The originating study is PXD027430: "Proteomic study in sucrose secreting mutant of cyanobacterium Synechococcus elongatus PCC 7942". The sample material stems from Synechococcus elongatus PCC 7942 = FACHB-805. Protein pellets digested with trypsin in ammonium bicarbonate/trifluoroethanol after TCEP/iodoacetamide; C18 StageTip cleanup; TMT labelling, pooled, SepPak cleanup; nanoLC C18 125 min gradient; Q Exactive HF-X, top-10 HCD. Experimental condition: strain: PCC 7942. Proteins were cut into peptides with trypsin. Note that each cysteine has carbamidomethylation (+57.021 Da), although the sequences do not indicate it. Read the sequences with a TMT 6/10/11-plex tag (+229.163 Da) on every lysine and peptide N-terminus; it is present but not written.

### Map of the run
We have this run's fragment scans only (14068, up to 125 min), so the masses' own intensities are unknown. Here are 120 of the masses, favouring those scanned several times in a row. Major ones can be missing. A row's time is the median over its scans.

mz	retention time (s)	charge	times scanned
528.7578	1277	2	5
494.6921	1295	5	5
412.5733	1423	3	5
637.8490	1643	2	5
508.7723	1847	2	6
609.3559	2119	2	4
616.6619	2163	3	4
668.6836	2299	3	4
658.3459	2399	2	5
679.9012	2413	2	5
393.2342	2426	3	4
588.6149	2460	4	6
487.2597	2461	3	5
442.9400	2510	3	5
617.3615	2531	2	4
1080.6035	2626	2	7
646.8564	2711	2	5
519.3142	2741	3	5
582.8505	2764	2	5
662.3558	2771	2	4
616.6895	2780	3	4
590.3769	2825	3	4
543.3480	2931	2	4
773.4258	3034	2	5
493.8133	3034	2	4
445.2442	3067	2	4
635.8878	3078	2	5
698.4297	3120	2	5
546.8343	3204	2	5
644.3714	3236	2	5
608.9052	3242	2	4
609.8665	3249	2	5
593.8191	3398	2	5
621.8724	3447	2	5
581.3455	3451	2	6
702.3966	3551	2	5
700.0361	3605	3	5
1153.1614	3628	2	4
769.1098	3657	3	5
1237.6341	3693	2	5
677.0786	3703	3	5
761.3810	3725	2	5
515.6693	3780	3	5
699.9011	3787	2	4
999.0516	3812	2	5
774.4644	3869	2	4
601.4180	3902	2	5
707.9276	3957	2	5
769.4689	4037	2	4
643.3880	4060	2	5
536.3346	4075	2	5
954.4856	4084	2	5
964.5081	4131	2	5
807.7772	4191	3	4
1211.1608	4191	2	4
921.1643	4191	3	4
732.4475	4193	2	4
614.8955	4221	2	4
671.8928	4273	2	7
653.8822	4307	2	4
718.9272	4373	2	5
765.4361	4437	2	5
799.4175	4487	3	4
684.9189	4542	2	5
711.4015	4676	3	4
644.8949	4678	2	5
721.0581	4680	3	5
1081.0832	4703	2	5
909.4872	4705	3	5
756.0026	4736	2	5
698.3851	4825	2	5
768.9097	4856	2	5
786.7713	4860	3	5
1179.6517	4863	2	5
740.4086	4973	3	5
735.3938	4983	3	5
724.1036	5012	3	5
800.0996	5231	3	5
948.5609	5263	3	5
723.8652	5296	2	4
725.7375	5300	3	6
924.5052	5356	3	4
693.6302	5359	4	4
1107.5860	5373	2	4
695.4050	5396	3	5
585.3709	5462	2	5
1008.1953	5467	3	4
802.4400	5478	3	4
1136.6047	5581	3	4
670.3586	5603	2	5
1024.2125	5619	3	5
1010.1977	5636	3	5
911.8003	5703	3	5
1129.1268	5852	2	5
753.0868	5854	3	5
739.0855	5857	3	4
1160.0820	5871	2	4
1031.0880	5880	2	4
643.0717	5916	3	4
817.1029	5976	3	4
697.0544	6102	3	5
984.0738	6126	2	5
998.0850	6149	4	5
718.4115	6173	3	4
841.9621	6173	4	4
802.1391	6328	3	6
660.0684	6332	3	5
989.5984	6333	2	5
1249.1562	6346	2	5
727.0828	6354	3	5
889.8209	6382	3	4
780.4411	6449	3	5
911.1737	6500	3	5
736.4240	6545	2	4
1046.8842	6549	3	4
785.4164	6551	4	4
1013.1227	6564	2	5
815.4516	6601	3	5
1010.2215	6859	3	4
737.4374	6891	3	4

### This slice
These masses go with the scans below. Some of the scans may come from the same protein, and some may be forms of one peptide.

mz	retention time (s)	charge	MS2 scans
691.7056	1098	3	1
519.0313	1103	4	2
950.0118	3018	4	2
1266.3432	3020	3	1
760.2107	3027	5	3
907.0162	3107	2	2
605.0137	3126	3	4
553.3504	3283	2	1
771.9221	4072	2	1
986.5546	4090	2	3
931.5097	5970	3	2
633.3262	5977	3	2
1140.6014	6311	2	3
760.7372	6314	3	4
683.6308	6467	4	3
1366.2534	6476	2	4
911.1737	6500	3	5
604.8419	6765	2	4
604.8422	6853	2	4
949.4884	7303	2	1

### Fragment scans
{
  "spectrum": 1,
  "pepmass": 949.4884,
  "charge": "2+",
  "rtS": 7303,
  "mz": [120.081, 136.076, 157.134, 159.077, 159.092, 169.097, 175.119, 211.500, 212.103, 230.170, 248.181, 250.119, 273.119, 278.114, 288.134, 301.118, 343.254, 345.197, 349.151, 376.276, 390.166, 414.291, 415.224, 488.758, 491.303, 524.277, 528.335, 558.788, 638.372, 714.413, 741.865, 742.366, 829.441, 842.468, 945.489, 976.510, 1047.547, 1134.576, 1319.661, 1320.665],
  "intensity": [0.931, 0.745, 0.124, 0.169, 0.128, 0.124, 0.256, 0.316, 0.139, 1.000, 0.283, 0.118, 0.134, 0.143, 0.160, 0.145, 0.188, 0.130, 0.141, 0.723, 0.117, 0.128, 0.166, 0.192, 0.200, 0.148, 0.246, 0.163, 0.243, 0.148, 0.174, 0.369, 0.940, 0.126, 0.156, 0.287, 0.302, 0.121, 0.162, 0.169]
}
Match: LANWDFASANYAAAIA
Confidence: 0.99
Protein: Superoxide dismutase [Fe] (sodB, P18655)
Assigned peaks: 120.08: immonium F; 136.08: immonium Y; 159.08: internal AS; 159.09: immonium W; 230.17: intact tag; 250.12: internal NY-CO; 273.12: internal SAN; 278.11: internal NY; 343.25: b1; 349.15: internal ANY; 414.29: b2; 528.34: b3; 714.41: b4; 829.44: b5; 976.51: b6; 1047.55: b7; 1134.58: b8; 1319.66: b10; 1320.67: b10 isotope

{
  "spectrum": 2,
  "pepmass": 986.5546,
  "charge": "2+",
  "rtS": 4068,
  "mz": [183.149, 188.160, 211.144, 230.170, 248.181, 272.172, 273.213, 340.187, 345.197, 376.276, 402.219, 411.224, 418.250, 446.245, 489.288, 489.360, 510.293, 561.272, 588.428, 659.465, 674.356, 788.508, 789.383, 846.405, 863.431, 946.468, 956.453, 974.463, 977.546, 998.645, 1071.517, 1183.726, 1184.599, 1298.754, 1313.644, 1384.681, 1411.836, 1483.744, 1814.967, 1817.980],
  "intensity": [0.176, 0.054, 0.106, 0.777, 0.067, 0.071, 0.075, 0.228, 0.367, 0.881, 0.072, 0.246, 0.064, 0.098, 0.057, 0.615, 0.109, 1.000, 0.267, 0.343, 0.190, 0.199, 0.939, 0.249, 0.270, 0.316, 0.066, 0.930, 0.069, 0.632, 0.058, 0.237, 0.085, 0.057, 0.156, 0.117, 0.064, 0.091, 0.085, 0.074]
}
Match: DTDLDGQPIEAVIK
Confidence: 0.99
Protein: Superoxide dismutase [Fe] (sodB, P18655)
Assigned peaks: 183.15: internal PI-CO; 211.14: internal PI; 230.17: intact tag; 340.19: internal PIE; 345.20: b1; 376.28: y1; 411.22: internal PIEA; 418.25: a2; 446.25: b2; 489.36: y2; 510.29: internal PIEAV; 561.27: b3; 588.43: y3; 659.47: y4; 674.36: b4; 788.51: y5; 789.38: b5; 846.41: b6; 946.47: a7; 956.45: b7-H2O; 974.46: b7; 977.55: precursor-H2O++; 998.65: y7; 1071.52: b8; 1183.73: y9; 1184.60: b9; 1298.75: y10; 1313.64: b10; 1384.68: b11; 1411.84: y11; 1483.74: b12

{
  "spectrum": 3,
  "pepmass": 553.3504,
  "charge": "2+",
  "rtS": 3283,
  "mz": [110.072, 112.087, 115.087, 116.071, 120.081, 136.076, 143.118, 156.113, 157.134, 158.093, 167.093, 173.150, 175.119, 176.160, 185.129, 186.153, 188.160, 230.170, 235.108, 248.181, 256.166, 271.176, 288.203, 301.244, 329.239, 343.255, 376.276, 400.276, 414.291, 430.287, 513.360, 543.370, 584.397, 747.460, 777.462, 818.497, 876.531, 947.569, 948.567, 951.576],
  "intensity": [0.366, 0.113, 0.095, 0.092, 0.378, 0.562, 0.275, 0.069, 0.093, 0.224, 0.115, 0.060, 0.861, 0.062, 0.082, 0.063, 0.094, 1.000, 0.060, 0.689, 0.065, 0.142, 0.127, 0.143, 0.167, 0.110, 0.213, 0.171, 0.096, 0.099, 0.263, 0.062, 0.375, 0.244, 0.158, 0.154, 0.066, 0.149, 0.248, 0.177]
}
Match: VALAYALR
Confidence: 0.99
Protein: Probable porin (somA, A0A0H3K5B6)
Assigned peaks: 112.09: immonium R-NH3; 136.08: immonium Y; 157.13: internal AL-CO; 158.09: y1-NH3; 175.12: y1; 185.13: internal AL; 230.17: intact tag; 235.11: internal AY; 256.17: internal ALA; 271.18: y2-NH3; 288.20: y2; 301.24: a1; 329.24: b1; 400.28: b2; 513.36: b3; 584.40: b4; 747.46: b5; 777.46: y7; 818.50: b6

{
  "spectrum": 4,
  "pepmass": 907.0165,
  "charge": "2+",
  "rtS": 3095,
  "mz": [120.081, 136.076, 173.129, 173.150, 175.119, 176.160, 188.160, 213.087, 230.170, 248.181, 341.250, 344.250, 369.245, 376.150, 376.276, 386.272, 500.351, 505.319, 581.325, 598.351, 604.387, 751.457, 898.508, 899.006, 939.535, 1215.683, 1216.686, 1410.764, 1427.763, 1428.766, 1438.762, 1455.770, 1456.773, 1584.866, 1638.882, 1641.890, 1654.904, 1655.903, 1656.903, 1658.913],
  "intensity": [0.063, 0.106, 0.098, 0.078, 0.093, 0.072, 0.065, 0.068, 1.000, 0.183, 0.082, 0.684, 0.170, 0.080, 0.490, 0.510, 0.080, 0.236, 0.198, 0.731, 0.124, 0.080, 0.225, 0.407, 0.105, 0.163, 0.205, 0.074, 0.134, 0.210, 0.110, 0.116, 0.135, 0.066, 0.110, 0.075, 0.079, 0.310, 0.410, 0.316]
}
Match: RPDYISTFVEK
Confidence: 0.99
Protein: Superoxide dismutase [Fe] (sodB, P18655)
Assigned peaks: 120.08: immonium F; 136.08: immonium Y; 230.17: intact tag; 376.15: internal PDY; 376.28: y1; 386.27: b1; 505.32: y2; 581.33: b3-NH3; 598.35: b3; 604.39: y3; 751.46: y4; 898.51: precursor-NH3++; 899.01: precursor-NH3++ isotope; 939.54: y6; 1215.68: y8; 1216.69: y8 isotope; 1427.76: y10; 1428.77: y10 isotope

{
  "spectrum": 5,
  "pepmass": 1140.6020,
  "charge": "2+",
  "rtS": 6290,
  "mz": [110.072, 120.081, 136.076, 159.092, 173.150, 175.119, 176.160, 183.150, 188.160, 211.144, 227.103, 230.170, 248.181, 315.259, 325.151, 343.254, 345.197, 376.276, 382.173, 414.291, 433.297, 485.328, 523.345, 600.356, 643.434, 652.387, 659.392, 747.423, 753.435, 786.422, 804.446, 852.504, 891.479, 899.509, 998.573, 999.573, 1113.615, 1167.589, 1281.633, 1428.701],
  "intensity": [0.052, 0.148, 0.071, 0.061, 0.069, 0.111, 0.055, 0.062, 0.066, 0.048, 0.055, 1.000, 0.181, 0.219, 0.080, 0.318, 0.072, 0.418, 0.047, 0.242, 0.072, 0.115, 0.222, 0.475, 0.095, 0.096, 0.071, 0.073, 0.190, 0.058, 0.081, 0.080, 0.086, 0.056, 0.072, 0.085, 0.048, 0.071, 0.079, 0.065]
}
Match: IAADFGSFENFVTEFK
Confidence: 0.99
Protein: Superoxide dismutase [Fe] (sodB, P18655)
Assigned peaks: 120.08: immonium F; 230.17: intact tag; 315.26: a1; 343.25: b1; 376.28: y1; 414.29: b2; 485.33: b3; 523.35: y2; 600.36: b4; 652.39: y3; 747.42: b5; 753.44: y4; 804.45: b6; 852.50: y5; 891.48: b7; 999.57: y6; 1113.62: y7; 1167.59: b9; 1281.63: b10; 1428.70: b11

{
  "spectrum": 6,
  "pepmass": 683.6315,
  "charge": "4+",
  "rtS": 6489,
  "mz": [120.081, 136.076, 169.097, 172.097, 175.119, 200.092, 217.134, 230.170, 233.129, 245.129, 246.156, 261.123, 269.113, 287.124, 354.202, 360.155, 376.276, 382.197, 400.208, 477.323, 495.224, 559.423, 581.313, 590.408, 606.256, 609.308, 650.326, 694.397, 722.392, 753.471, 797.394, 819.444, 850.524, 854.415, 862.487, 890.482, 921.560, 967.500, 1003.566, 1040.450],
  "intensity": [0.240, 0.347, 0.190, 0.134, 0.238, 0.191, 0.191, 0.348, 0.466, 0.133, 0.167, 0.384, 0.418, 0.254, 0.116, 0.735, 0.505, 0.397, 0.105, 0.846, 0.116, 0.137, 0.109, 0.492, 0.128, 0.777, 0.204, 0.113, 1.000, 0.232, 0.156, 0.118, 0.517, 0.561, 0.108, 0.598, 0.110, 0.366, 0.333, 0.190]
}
Match: SYELPALPFDYTALAPYITK
Confidence: 0.99
Protein: Superoxide dismutase [Fe] (sodB, P18655)
Assigned peaks: 120.08: immonium F; 136.08: immonium Y; 169.10: internal PA; 217.13: internal PF-CO; 230.17: intact tag; 233.13: internal PY-CO; 245.13: internal PF; 261.12: internal PY; 360.16: internal PFD; 376.28: y1; 477.32: y2; 581.31: a3; 590.41: y3; 609.31: b3; 694.40: a4; 722.39: b4; 753.47: y4; 819.44: b5; 850.52: y5; 862.49: a6; 890.48: b6; 921.56: y6; 1003.57: b7

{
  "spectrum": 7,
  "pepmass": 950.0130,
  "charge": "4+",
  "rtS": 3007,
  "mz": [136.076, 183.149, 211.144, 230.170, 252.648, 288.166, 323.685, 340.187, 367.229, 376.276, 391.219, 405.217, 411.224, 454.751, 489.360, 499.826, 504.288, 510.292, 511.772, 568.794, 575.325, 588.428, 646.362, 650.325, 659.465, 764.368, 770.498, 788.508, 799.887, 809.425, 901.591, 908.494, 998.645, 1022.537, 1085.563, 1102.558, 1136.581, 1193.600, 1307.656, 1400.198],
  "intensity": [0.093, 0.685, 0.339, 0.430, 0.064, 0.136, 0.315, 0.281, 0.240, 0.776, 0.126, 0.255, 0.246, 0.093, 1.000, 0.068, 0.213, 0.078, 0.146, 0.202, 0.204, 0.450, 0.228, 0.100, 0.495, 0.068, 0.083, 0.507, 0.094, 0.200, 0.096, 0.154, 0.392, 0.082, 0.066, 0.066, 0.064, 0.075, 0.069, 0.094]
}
Against scan 2, the neutral mass is about 1824.93 Da heavier. The peaks in common include that scan's y1, y2, y3, y4, y5 and y7.
Match: HHAAYVNNYNNAVKDTDLDGQPIEAVIK
Confidence: 0.99
Protein: Superoxide dismutase [Fe] (sodB, P18655)
Assigned peaks: 136.08: immonium Y; 183.15: internal PI-CO; 211.14: internal PI; 230.17: intact tag; 252.65: b2++; 288.17: b3++; 323.69: b4++; 340.19: internal PIE; 367.23: b1; 376.28: y1; 405.22: b5++; 411.22: internal PIEA; 454.75: b6++; 489.36: y2; 499.83: y7++; 504.29: b2; 510.29: internal PIEAV; 511.77: b7++; 568.79: b8++; 575.33: b3; 588.43: y3; 646.36: b4; 650.33: b9++; 659.47: y4; 764.37: b11++; 770.50: y5-H2O; 788.51: y5; 799.89: b12++; 809.43: b5; 901.59: y6; 908.49: b6; 998.65: y7; 1022.54: b7; 1085.56: b15++; 1136.58: b8; 1193.60: b17++; 1307.66: b19++; 1400.20: b21++

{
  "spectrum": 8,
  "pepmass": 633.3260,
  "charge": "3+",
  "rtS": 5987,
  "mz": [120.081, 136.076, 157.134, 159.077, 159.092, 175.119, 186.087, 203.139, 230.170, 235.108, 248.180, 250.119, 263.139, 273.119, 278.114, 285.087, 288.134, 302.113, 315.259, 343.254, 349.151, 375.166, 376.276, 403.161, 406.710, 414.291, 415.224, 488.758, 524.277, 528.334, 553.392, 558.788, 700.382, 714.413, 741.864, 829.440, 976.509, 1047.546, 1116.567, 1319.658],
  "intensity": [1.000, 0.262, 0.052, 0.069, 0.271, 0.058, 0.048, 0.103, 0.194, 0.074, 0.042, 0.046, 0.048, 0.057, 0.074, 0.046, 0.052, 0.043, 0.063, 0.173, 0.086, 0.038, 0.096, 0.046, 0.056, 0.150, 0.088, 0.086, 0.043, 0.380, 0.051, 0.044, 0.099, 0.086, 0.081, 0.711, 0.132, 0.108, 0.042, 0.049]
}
Same neutral mass as scan 1, at another charge, but 22 min earlier. Recurring here: scan 1's b1, b2, b3, b4, b5, b6, b7 and b10.
Match: LANWDFASANYAAAIA
Confidence: 0.99
Protein: Superoxide dismutase [Fe] (sodB, P18655)
Assigned peaks: 120.08: immonium F; 136.08: immonium Y; 159.08: internal AS; 159.09: immonium W; 186.09: internal AN; 203.14: y2; 230.17: intact tag; 235.11: internal YA; 250.12: internal NY-CO; 273.12: internal SAN; 278.11: internal NY; 302.11: internal WD; 315.26: a1; 343.25: b1; 349.15: internal ANY; 414.29: b2; 528.33: b3; 714.41: b4; 829.44: b5; 976.51: b6; 1047.55: b7; 1116.57: b8-H2O; 1319.66: b10

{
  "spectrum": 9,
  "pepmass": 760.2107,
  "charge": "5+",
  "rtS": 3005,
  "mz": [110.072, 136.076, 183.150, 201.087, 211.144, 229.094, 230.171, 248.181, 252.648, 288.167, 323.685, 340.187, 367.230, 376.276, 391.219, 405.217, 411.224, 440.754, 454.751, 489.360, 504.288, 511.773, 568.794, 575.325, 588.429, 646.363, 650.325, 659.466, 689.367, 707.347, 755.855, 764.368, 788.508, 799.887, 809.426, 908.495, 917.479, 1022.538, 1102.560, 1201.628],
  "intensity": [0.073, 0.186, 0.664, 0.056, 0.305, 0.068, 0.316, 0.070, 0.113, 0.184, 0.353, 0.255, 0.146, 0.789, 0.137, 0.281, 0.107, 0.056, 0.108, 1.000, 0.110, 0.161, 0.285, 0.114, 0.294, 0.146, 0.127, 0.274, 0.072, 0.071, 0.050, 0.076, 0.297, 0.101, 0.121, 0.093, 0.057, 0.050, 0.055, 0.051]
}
The same neutral mass as scan 7, in a different charge state and at about the same time. Recurring here: scan 7's b9++, b11++, b12++, y1, y2, y3, y4 and y5.
Match: HHAAYVNNYNNAVKDTDLDGQPIEAVIK
Confidence: 0.99
Protein: Superoxide dismutase [Fe] (sodB, P18655)
Assigned peaks: 110.07: immonium H; 136.08: immonium Y; 183.15: internal PI-CO; 201.09: internal EA; 211.14: internal PI; 229.09: internal NN; 230.17: intact tag; 252.65: b2++; 288.17: b3++; 323.69: b4++; 340.19: internal PIE; 367.23: b1; 376.28: y1; 405.22: b5++; 411.22: internal PIEA; 454.75: b6++; 489.36: y2; 504.29: b2; 511.77: b7++; 568.79: b8++; 575.33: b3; 588.43: y3; 646.36: b4; 650.33: b9++; 659.47: y4; 689.37: internal KDTD; 707.35: b10++; 755.86: b11-NH3++; 764.37: b11++; 788.51: y5; 799.89: b12++; 809.43: b5; 908.50: b6; 1022.54: b7

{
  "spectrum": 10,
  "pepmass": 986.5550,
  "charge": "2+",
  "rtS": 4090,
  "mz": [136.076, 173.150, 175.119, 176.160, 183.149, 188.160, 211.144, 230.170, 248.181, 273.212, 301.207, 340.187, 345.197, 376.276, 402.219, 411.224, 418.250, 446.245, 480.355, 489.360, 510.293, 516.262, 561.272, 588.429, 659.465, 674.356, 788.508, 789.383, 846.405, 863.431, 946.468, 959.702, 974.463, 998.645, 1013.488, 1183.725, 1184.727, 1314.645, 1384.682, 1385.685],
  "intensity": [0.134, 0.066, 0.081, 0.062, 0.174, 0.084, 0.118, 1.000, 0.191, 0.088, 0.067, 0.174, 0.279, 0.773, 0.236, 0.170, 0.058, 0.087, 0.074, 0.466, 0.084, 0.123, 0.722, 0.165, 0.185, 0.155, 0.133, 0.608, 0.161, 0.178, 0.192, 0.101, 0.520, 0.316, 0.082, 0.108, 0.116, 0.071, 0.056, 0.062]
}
Same precursor as scan 2 and at about the same time. The peaks in common include that scan's b11, y1, y2, y3, y4, y5, y7 and y9.
Match: DTDLDGQPIEAVIK
Confidence: 0.99
Protein: Superoxide dismutase [Fe] (sodB, P18655)
Assigned peaks: 183.15: internal PI-CO; 211.14: internal PI; 230.17: intact tag; 340.19: internal PIE; 345.20: b1; 376.28: y1; 411.22: internal PIEA; 418.25: a2; 446.25: b2; 489.36: y2; 510.29: internal PIEAV; 561.27: b3; 588.43: y3; 659.47: y4; 674.36: b4; 788.51: y5; 789.38: b5; 846.41: b6; 946.47: a7; 974.46: b7; 998.65: y7; 1183.73: y9; 1184.73: y9 isotope; 1384.68: b11; 1385.69: b11 isotope

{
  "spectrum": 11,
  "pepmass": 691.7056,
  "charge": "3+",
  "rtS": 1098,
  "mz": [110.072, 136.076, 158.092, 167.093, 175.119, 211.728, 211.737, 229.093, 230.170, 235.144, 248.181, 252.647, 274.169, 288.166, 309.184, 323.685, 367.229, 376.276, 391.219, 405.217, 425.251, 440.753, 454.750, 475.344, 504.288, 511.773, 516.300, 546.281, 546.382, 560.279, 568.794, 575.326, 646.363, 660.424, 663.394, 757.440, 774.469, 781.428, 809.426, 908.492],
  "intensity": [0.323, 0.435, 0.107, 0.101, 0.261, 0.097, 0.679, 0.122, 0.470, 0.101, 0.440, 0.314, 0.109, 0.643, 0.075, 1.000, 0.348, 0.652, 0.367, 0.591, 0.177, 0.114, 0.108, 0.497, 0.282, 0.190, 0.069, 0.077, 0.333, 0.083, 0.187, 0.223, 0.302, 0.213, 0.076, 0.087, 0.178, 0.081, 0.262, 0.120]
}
Relative to scan 9, this peptide measures about 1723.92 Da lighter. The peaks in common include that scan's b4++, b5, b5++, b6, b6++, b7++, b8++ and y1.
Match: HHAAYVNNYNNAVK
Confidence: 0.99
Protein: Superoxide dismutase [Fe] (sodB, P18655)
Assigned peaks: 110.07: immonium H; 136.08: immonium Y; 229.09: internal NN; 230.17: intact tag; 252.65: b2++; 288.17: b3++; 323.69: b4++; 367.23: b1; 376.28: y1; 405.22: b5++; 454.75: b6++; 475.34: y2; 504.29: b2; 511.77: b7++; 546.38: y3; 560.28: b8-NH3++; 568.79: b8++; 575.33: b3; 646.36: b4; 660.42: y4; 757.44: y5-NH3; 774.47: y5; 781.43: a5; 809.43: b5; 908.49: b6

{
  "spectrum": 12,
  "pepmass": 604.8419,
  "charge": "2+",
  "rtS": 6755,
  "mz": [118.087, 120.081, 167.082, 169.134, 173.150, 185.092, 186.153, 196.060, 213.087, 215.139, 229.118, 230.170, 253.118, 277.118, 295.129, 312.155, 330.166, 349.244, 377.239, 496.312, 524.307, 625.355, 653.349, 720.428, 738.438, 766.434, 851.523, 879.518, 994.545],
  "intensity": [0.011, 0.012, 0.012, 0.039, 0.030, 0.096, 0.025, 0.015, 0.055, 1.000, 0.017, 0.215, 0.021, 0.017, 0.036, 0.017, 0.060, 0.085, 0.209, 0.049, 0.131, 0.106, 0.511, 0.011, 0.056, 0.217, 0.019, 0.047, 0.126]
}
Match: no confident match

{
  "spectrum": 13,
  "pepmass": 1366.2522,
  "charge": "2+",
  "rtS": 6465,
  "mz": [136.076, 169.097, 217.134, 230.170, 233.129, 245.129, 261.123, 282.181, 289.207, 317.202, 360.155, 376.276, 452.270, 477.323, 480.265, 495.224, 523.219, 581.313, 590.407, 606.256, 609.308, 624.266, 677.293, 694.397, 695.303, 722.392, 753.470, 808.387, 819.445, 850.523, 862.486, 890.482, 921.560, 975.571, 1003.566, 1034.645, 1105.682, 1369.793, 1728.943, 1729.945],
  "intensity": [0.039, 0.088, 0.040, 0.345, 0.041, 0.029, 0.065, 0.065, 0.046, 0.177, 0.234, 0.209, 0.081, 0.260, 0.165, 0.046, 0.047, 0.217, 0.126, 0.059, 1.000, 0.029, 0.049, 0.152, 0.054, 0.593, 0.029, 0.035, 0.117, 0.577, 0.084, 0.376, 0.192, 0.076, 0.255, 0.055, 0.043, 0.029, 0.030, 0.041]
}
Same neutral mass as scan 6, in a different charge state and at about the same time. The peaks in common include scan 6's b6, b7, y1, y2, y3, y4, y5 and y6.
Match: SYELPALPFDYTALAPYITK
Confidence: 0.99
Protein: Superoxide dismutase [Fe] (sodB, P18655)
Assigned peaks: 136.08: immonium Y; 169.10: internal PA; 217.13: internal PF-CO; 230.17: intact tag; 233.13: internal PY-CO; 245.13: internal PF; 261.12: internal PY; 282.18: internal LPA; 289.21: a1; 317.20: b1; 360.16: internal PFD; 376.28: y1; 452.27: a2; 477.32: y2; 480.27: b2; 523.22: internal PFDY; 581.31: a3; 590.41: y3; 609.31: b3; 624.27: internal PFDYT; 694.40: a4; 695.30: internal PFDYTA; 722.39: b4; 753.47: y4; 819.45: b5; 850.52: y5; 862.49: a6; 890.48: b6; 921.56: y6; 975.57: a7; 1003.57: b7; 1034.65: y7; 1105.68: y8; 1369.79: y10; 1728.94: y13; 1729.95: y13 isotope

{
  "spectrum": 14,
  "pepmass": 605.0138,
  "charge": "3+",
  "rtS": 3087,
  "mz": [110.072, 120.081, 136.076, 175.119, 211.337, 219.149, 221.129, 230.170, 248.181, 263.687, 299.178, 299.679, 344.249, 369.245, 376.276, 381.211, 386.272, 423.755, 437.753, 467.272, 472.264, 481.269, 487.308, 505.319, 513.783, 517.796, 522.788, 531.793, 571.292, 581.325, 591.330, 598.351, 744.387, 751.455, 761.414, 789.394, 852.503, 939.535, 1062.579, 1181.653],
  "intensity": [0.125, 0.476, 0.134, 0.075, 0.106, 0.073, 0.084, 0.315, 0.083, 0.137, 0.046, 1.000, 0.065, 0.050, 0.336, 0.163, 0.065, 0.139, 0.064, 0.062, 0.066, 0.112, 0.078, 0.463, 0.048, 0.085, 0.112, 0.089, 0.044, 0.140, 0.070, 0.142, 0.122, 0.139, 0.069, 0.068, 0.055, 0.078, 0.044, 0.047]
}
Same neutral mass as scan 4, in a different charge state and at about the same time. Recurring here: scan 4's b1, b3, y1, y2, y4 and y6.
Match: RPDYISTFVEK
Confidence: 0.99
Protein: Superoxide dismutase [Fe] (sodB, P18655)
Assigned peaks: 120.08: immonium F; 136.08: immonium Y; 230.17: intact tag; 299.68: b3++; 376.28: y1; 381.21: b4++; 386.27: b1; 437.75: b5++; 472.26: b6-H2O++; 481.27: b6++; 487.31: y2-H2O; 505.32: y2; 522.79: b7-H2O++; 531.79: b7++; 581.33: b3-NH3; 598.35: b3; 744.39: b4-NH3; 751.46: y4; 761.41: b4; 852.50: y5; 939.54: y6; 1062.58: b7

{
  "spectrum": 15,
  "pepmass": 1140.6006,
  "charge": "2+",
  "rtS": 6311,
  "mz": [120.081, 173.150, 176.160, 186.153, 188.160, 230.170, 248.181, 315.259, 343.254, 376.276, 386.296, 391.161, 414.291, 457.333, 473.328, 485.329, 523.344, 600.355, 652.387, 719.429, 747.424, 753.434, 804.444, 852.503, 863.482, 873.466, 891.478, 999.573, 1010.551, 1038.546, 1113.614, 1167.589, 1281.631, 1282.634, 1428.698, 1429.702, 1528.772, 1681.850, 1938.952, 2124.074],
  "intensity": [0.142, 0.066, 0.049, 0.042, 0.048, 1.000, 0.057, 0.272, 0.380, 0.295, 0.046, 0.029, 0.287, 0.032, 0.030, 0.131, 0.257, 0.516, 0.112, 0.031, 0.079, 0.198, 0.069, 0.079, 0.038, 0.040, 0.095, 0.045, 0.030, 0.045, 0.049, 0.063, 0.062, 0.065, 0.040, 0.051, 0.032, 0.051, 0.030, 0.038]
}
The same precursor as scan 5 and at about the same time. Recurring here: that scan's b11, y1, y2, y3, y4, y5, y6 and y7.
Match: IAADFGSFENFVTEFK
Confidence: 0.99
Protein: Superoxide dismutase [Fe] (sodB, P18655)
Assigned peaks: 120.08: immonium F; 230.17: intact tag; 315.26: a1; 343.25: b1; 376.28: y1; 386.30: a2; 391.16: internal FEN; 414.29: b2; 457.33: a3; 485.33: b3; 523.34: y2; 600.36: b4; 652.39: y3; 719.43: a5; 747.42: b5; 753.43: y4; 804.44: b6; 852.50: y5; 863.48: a7; 873.47: b7-H2O; 891.48: b7; 999.57: y6; 1010.55: a8; 1038.55: b8; 1113.61: y7; 1167.59: b9; 1281.63: b10; 1282.63: b10 isotope; 1428.70: b11; 1429.70: b11 isotope

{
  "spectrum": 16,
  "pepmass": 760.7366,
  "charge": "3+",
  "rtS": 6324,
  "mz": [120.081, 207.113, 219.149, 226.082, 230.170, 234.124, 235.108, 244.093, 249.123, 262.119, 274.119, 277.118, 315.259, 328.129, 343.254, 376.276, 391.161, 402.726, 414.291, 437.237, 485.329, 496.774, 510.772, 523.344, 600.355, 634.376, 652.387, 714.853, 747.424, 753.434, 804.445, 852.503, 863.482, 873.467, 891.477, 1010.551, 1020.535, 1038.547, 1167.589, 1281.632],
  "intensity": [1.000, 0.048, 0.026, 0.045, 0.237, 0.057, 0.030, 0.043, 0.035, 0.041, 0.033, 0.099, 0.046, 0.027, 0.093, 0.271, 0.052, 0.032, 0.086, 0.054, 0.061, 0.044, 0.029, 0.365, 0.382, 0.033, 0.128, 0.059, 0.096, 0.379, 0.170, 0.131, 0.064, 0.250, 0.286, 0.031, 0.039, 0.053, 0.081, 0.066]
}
Same neutral mass as scan 15, in a different charge state and at about the same time. Shared peaks include that scan's b8, b9, b10, y1, y2, y3, y4 and y5.
Match: IAADFGSFENFVTEFK
Confidence: 0.99
Protein: Superoxide dismutase [Fe] (sodB, P18655)
Assigned peaks: 120.08: immonium F; 207.11: internal SF-CO; 226.08: internal EN-H2O; 230.17: intact tag; 234.12: internal NF-CO; 235.11: internal SF; 244.09: internal EN; 249.12: internal FE-CO; 262.12: internal NF; 277.12: internal FE; 315.26: a1; 343.25: b1; 376.28: y1; 391.16: internal FEN; 414.29: b2; 485.33: b3; 523.34: y2; 600.36: b4; 634.38: y3-H2O; 652.39: y3; 747.42: b5; 753.43: y4; 804.45: b6; 852.50: y5; 863.48: a7; 873.47: b7-H2O; 891.48: b7; 1010.55: a8; 1020.54: b8-H2O; 1038.55: b8; 1167.59: b9; 1281.63: b10

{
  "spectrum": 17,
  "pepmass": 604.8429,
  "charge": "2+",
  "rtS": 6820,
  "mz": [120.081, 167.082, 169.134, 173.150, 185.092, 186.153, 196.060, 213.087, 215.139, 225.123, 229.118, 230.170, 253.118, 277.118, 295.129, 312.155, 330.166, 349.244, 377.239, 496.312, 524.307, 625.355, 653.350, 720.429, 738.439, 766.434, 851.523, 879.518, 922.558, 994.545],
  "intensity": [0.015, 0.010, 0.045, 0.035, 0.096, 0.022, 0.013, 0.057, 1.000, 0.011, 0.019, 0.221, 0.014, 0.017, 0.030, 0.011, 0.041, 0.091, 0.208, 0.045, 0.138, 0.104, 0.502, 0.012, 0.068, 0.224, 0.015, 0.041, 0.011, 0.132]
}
Match: none found

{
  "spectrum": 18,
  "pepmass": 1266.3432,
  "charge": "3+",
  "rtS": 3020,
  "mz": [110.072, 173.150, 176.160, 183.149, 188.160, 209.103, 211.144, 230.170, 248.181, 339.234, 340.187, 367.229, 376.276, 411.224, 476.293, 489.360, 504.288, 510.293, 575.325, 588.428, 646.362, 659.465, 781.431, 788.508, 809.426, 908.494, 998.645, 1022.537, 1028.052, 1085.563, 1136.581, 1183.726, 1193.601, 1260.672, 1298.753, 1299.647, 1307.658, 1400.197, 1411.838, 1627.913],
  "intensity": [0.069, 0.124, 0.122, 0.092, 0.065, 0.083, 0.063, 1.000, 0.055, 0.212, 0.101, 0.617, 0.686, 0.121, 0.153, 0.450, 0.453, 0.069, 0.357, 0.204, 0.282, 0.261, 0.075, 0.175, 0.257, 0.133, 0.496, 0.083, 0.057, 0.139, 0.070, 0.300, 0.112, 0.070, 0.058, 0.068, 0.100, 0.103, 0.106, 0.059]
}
The same neutral mass as scan 9, in a different charge state and at about the same time. Recurring here: scan 9's b5, b6, b7, y1, y2, y3, y4 and y5.
Match: HHAAYVNNYNNAVKDTDLDGQPIEAVIK
Confidence: 0.99
Protein: Superoxide dismutase [Fe] (sodB, P18655)
Assigned peaks: 110.07: immonium H; 183.15: internal PI-CO; 209.10: internal HA; 211.14: internal PI; 230.17: intact tag; 339.23: a1; 340.19: internal PIE; 367.23: b1; 376.28: y1; 411.22: internal PIEA; 476.29: a2; 489.36: y2; 504.29: b2; 510.29: internal PIEAV; 575.33: b3; 588.43: y3; 646.36: b4; 659.47: y4; 781.43: a5; 788.51: y5; 809.43: b5; 908.49: b6; 998.65: y7; 1022.54: b7; 1028.05: b14++; 1085.56: b15++; 1136.58: b8; 1183.73: y9; 1193.60: b17++; 1260.67: precursor-NH3+++; 1298.75: y10; 1299.65: b9; 1307.66: b19++; 1400.20: b21++; 1411.84: y11; 1627.91: y13

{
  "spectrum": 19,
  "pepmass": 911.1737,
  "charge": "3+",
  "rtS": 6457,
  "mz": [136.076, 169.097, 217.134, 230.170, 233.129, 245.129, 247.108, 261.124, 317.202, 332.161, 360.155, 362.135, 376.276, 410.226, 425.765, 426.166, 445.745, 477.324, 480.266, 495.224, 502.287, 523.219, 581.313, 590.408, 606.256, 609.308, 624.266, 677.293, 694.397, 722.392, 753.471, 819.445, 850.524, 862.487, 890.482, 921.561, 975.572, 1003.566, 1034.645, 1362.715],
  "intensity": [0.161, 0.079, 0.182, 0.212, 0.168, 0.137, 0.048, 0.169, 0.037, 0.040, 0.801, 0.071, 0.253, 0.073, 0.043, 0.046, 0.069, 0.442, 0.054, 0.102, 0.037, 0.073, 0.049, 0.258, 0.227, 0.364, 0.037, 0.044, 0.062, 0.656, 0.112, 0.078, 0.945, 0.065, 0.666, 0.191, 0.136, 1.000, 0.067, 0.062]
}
Same neutral mass as scan 6, in a different charge state. Recurring here: that scan's b6, b7, y1, y2, y3, y4, y5 and y6.
Match: SYELPALPFDYTALAPYITK
Confidence: 0.99
Protein: Superoxide dismutase [Fe] (sodB, P18655)
Assigned peaks: 136.08: immonium Y; 169.10: internal PA; 217.13: internal PF-CO; 230.17: intact tag; 233.13: internal PY-CO; 245.13: internal PF; 261.12: internal PY; 317.20: b1; 332.16: internal APY; 360.16: internal PFD; 376.28: y1; 425.77: y5++; 426.17: internal FDY; 477.32: y2; 480.27: b2; 523.22: internal PFDY; 581.31: a3; 590.41: y3; 609.31: b3; 624.27: internal PFDYT; 694.40: a4; 722.39: b4; 753.47: y4; 819.45: b5; 850.52: y5; 862.49: a6; 890.48: b6; 921.56: y6; 975.57: a7; 1003.57: b7; 1034.65: y7; 1362.72: b10

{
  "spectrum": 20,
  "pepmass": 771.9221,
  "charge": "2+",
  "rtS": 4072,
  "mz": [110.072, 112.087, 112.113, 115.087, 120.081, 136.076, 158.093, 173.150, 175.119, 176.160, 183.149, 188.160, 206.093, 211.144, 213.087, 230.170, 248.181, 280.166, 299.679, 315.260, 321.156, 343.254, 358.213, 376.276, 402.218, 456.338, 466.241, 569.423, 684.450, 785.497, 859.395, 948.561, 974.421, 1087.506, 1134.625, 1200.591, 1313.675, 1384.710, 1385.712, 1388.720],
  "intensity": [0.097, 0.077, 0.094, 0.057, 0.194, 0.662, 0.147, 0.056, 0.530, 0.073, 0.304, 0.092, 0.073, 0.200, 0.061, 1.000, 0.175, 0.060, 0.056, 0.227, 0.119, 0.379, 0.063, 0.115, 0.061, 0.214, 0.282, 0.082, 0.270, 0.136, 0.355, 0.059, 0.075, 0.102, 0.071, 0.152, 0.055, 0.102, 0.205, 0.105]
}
Match: LLLDTYEGAYR
Confidence: 0.99
Protein: DUF1824 domain-containing protein (Synpcc7942_1866, Q31M23)
Assigned peaks: 112.09: immonium R-NH3; 136.08: immonium Y; 158.09: y1-NH3; 175.12: y1; 230.17: intact tag; 315.26: a1; 321.16: y2-NH3; 343.25: b1; 456.34: b2; 466.24: y4; 569.42: b3; 684.45: b4; 785.50: b5; 859.40: y7; 948.56: b6; 974.42: y8; 1087.51: y9; 1134.63: b8; 1200.59: y10

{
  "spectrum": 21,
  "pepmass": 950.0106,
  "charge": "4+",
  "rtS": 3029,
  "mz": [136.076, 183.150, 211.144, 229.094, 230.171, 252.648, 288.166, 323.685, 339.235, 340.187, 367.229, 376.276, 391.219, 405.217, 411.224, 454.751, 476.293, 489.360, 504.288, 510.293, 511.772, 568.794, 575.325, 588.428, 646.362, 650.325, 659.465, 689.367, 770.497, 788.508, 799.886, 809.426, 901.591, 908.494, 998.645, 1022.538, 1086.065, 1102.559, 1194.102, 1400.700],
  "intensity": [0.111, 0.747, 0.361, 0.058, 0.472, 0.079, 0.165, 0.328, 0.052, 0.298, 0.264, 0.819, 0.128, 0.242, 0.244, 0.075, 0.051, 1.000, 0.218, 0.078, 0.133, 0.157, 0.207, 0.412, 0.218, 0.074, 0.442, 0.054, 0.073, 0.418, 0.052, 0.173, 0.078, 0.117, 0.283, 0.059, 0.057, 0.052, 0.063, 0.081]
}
Same neutral mass as scan 9, in a different charge state and at about the same time. The peaks in common include scan 9's b8++, b9++, b12++, y1, y2, y3, y4 and y5.
Match: HHAAYVNNYNNAVKDTDLDGQPIEAVIK
Confidence: 0.99
Protein: Superoxide dismutase [Fe] (sodB, P18655)
Assigned peaks: 136.08: immonium Y; 183.15: internal PI-CO; 211.14: internal PI; 229.09: internal NN; 230.17: intact tag; 252.65: b2++; 288.17: b3++; 323.69: b4++; 339.24: a1; 340.19: internal PIE; 367.23: b1; 376.28: y1; 405.22: b5++; 411.22: internal PIEA; 454.75: b6++; 476.29: a2; 489.36: y2; 504.29: b2; 510.29: internal PIEAV; 511.77: b7++; 568.79: b8++; 575.33: b3; 588.43: y3; 646.36: b4; 650.33: b9++; 659.47: y4; 689.37: internal KDTD; 770.50: y5-H2O; 788.51: y5; 799.89: b12++; 809.43: b5; 901.59: y6; 908.49: b6; 998.65: y7; 1022.54: b7

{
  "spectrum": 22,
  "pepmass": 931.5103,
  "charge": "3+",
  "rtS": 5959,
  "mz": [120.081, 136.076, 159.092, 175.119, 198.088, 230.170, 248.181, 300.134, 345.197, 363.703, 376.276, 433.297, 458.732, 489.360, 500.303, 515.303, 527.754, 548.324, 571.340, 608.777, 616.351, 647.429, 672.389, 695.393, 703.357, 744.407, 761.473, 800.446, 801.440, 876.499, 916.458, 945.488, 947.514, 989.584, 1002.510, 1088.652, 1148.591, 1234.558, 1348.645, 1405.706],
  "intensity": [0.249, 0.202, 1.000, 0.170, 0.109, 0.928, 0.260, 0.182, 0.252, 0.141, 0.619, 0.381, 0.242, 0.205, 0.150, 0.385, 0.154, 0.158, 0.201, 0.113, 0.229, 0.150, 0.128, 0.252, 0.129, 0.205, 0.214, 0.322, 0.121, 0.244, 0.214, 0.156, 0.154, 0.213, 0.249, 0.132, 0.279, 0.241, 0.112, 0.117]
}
Match: QAAATQFGSGWAWLVLDNGTLK
Confidence: 0.99
Protein: Superoxide dismutase [Fe] (sodB, P18655)
Assigned peaks: 120.08: immonium F; 159.09: immonium W; 230.17: intact tag; 376.28: y1; 489.36: y2; 500.30: b3; 571.34: b4; 647.43: y4; 672.39: b5; 761.47: y5; 800.45: b6; 876.50: y6; 947.51: b7; 989.58: y7; 1088.65: y8; 1148.59: b10; 1405.71: b12

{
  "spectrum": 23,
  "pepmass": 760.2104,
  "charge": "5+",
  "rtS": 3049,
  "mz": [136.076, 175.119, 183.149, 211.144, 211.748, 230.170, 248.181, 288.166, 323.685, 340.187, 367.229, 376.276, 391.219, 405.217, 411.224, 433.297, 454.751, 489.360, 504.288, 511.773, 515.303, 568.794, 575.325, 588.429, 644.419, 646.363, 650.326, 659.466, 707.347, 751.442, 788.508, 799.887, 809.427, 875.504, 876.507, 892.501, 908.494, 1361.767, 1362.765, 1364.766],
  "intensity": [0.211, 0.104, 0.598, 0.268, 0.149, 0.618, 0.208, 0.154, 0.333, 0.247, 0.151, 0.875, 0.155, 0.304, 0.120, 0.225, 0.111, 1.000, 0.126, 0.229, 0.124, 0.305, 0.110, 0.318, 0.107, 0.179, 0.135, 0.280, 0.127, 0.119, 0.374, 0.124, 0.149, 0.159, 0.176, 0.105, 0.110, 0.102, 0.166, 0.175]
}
Same precursor as scan 9. Recurring here: scan 9's b9++, b10++, b12++, y1, y2, y3, y4 and y5.
Match: HHAAYVNNYNNAVKDTDLDGQPIEAVIK
Confidence: 0.99
Protein: Superoxide dismutase [Fe] (sodB, P18655)
Assigned peaks: 136.08: immonium Y; 183.15: internal PI-CO; 211.14: internal PI; 230.17: intact tag; 288.17: b3++; 323.69: b4++; 340.19: internal PIE; 367.23: b1; 376.28: y1; 405.22: b5++; 411.22: internal PIEA; 454.75: b6++; 489.36: y2; 504.29: b2; 511.77: b7++; 568.79: b8++; 575.33: b3; 588.43: y3; 646.36: b4; 650.33: b9++; 659.47: y4; 707.35: b10++; 788.51: y5; 799.89: b12++; 809.43: b5; 908.49: b6

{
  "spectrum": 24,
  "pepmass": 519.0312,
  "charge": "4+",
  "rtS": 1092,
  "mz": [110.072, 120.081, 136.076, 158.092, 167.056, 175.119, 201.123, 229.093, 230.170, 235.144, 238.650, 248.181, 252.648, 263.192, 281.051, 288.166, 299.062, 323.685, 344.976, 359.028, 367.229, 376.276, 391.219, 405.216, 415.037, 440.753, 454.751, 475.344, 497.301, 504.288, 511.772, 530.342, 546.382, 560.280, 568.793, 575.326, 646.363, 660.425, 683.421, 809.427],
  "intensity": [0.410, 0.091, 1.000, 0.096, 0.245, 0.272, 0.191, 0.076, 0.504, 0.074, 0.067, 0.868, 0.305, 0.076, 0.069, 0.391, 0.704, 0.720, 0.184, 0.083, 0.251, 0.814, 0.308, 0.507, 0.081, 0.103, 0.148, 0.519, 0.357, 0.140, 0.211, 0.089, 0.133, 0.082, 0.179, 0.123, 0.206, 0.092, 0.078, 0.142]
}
Same neutral mass as scan 11, in a different charge state and at about the same time. Recurring here: scan 11's b5++, b6++, b7++, b8++, y1, y2, y3 and y4.
Match: HHAAYVNNYNNAVK
Confidence: 0.99
Protein: Superoxide dismutase [Fe] (sodB, P18655)
Assigned peaks: 110.07: immonium H; 136.08: immonium Y; 229.09: internal NN; 230.17: intact tag; 252.65: b2++; 288.17: b3++; 323.69: b4++; 367.23: b1; 376.28: y1; 405.22: b5++; 454.75: b6++; 475.34: y2; 504.29: b2; 511.77: b7++; 546.38: y3; 560.28: b8-NH3++; 568.79: b8++; 575.33: b3; 646.36: b4; 660.43: y4; 809.43: b5

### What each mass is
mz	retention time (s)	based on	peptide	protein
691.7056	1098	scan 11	HHAAYVNNYNNAVK	sodB
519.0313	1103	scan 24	HHAAYVNNYNNAVK	sodB
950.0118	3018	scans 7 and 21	HHAAYVNNYNNAVKDTDLDGQPIEAVIK	sodB
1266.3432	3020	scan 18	HHAAYVNNYNNAVKDTDLDGQPIEAVIK	sodB
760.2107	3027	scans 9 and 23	HHAAYVNNYNNAVKDTDLDGQPIEAVIK	sodB
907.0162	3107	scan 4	RPDYISTFVEK	sodB
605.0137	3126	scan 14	RPDYISTFVEK	sodB
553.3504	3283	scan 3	VALAYALR	somA
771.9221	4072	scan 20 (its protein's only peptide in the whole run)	LLLDTYEGAYR	DUF1824 domain-containing protein (Q31M23) (rests on one peptide)
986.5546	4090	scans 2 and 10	DTDLDGQPIEAVIK	sodB
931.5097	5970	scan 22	QAAATQFGSGWAWLVLDNGTLK	sodB
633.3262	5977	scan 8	LANWDFASANYAAAIA	sodB
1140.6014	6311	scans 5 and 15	IAADFGSFENFVTEFK	sodB
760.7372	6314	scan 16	IAADFGSFENFVTEFK	sodB
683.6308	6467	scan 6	SYELPALPFDYTALAPYITK	sodB
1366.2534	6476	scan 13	SYELPALPFDYTALAPYITK	sodB
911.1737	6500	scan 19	SYELPALPFDYTALAPYITK	sodB
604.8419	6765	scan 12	not assigned	-
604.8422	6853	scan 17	not assigned	-
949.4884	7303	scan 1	LANWDFASANYAAAIA	sodB

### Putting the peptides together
- Scans 1, 2, 4, 5, 6, 7, 8, 9, 10, 11, 13, 14, 15, 16, 18, 19, 21, 22, 23 and 24: 8 peptides of Superoxide dismutase [Fe] (sodB, P18655). These scans cover residues 2-21, 31-58, 102-139 and 175-201 of its 201 residues.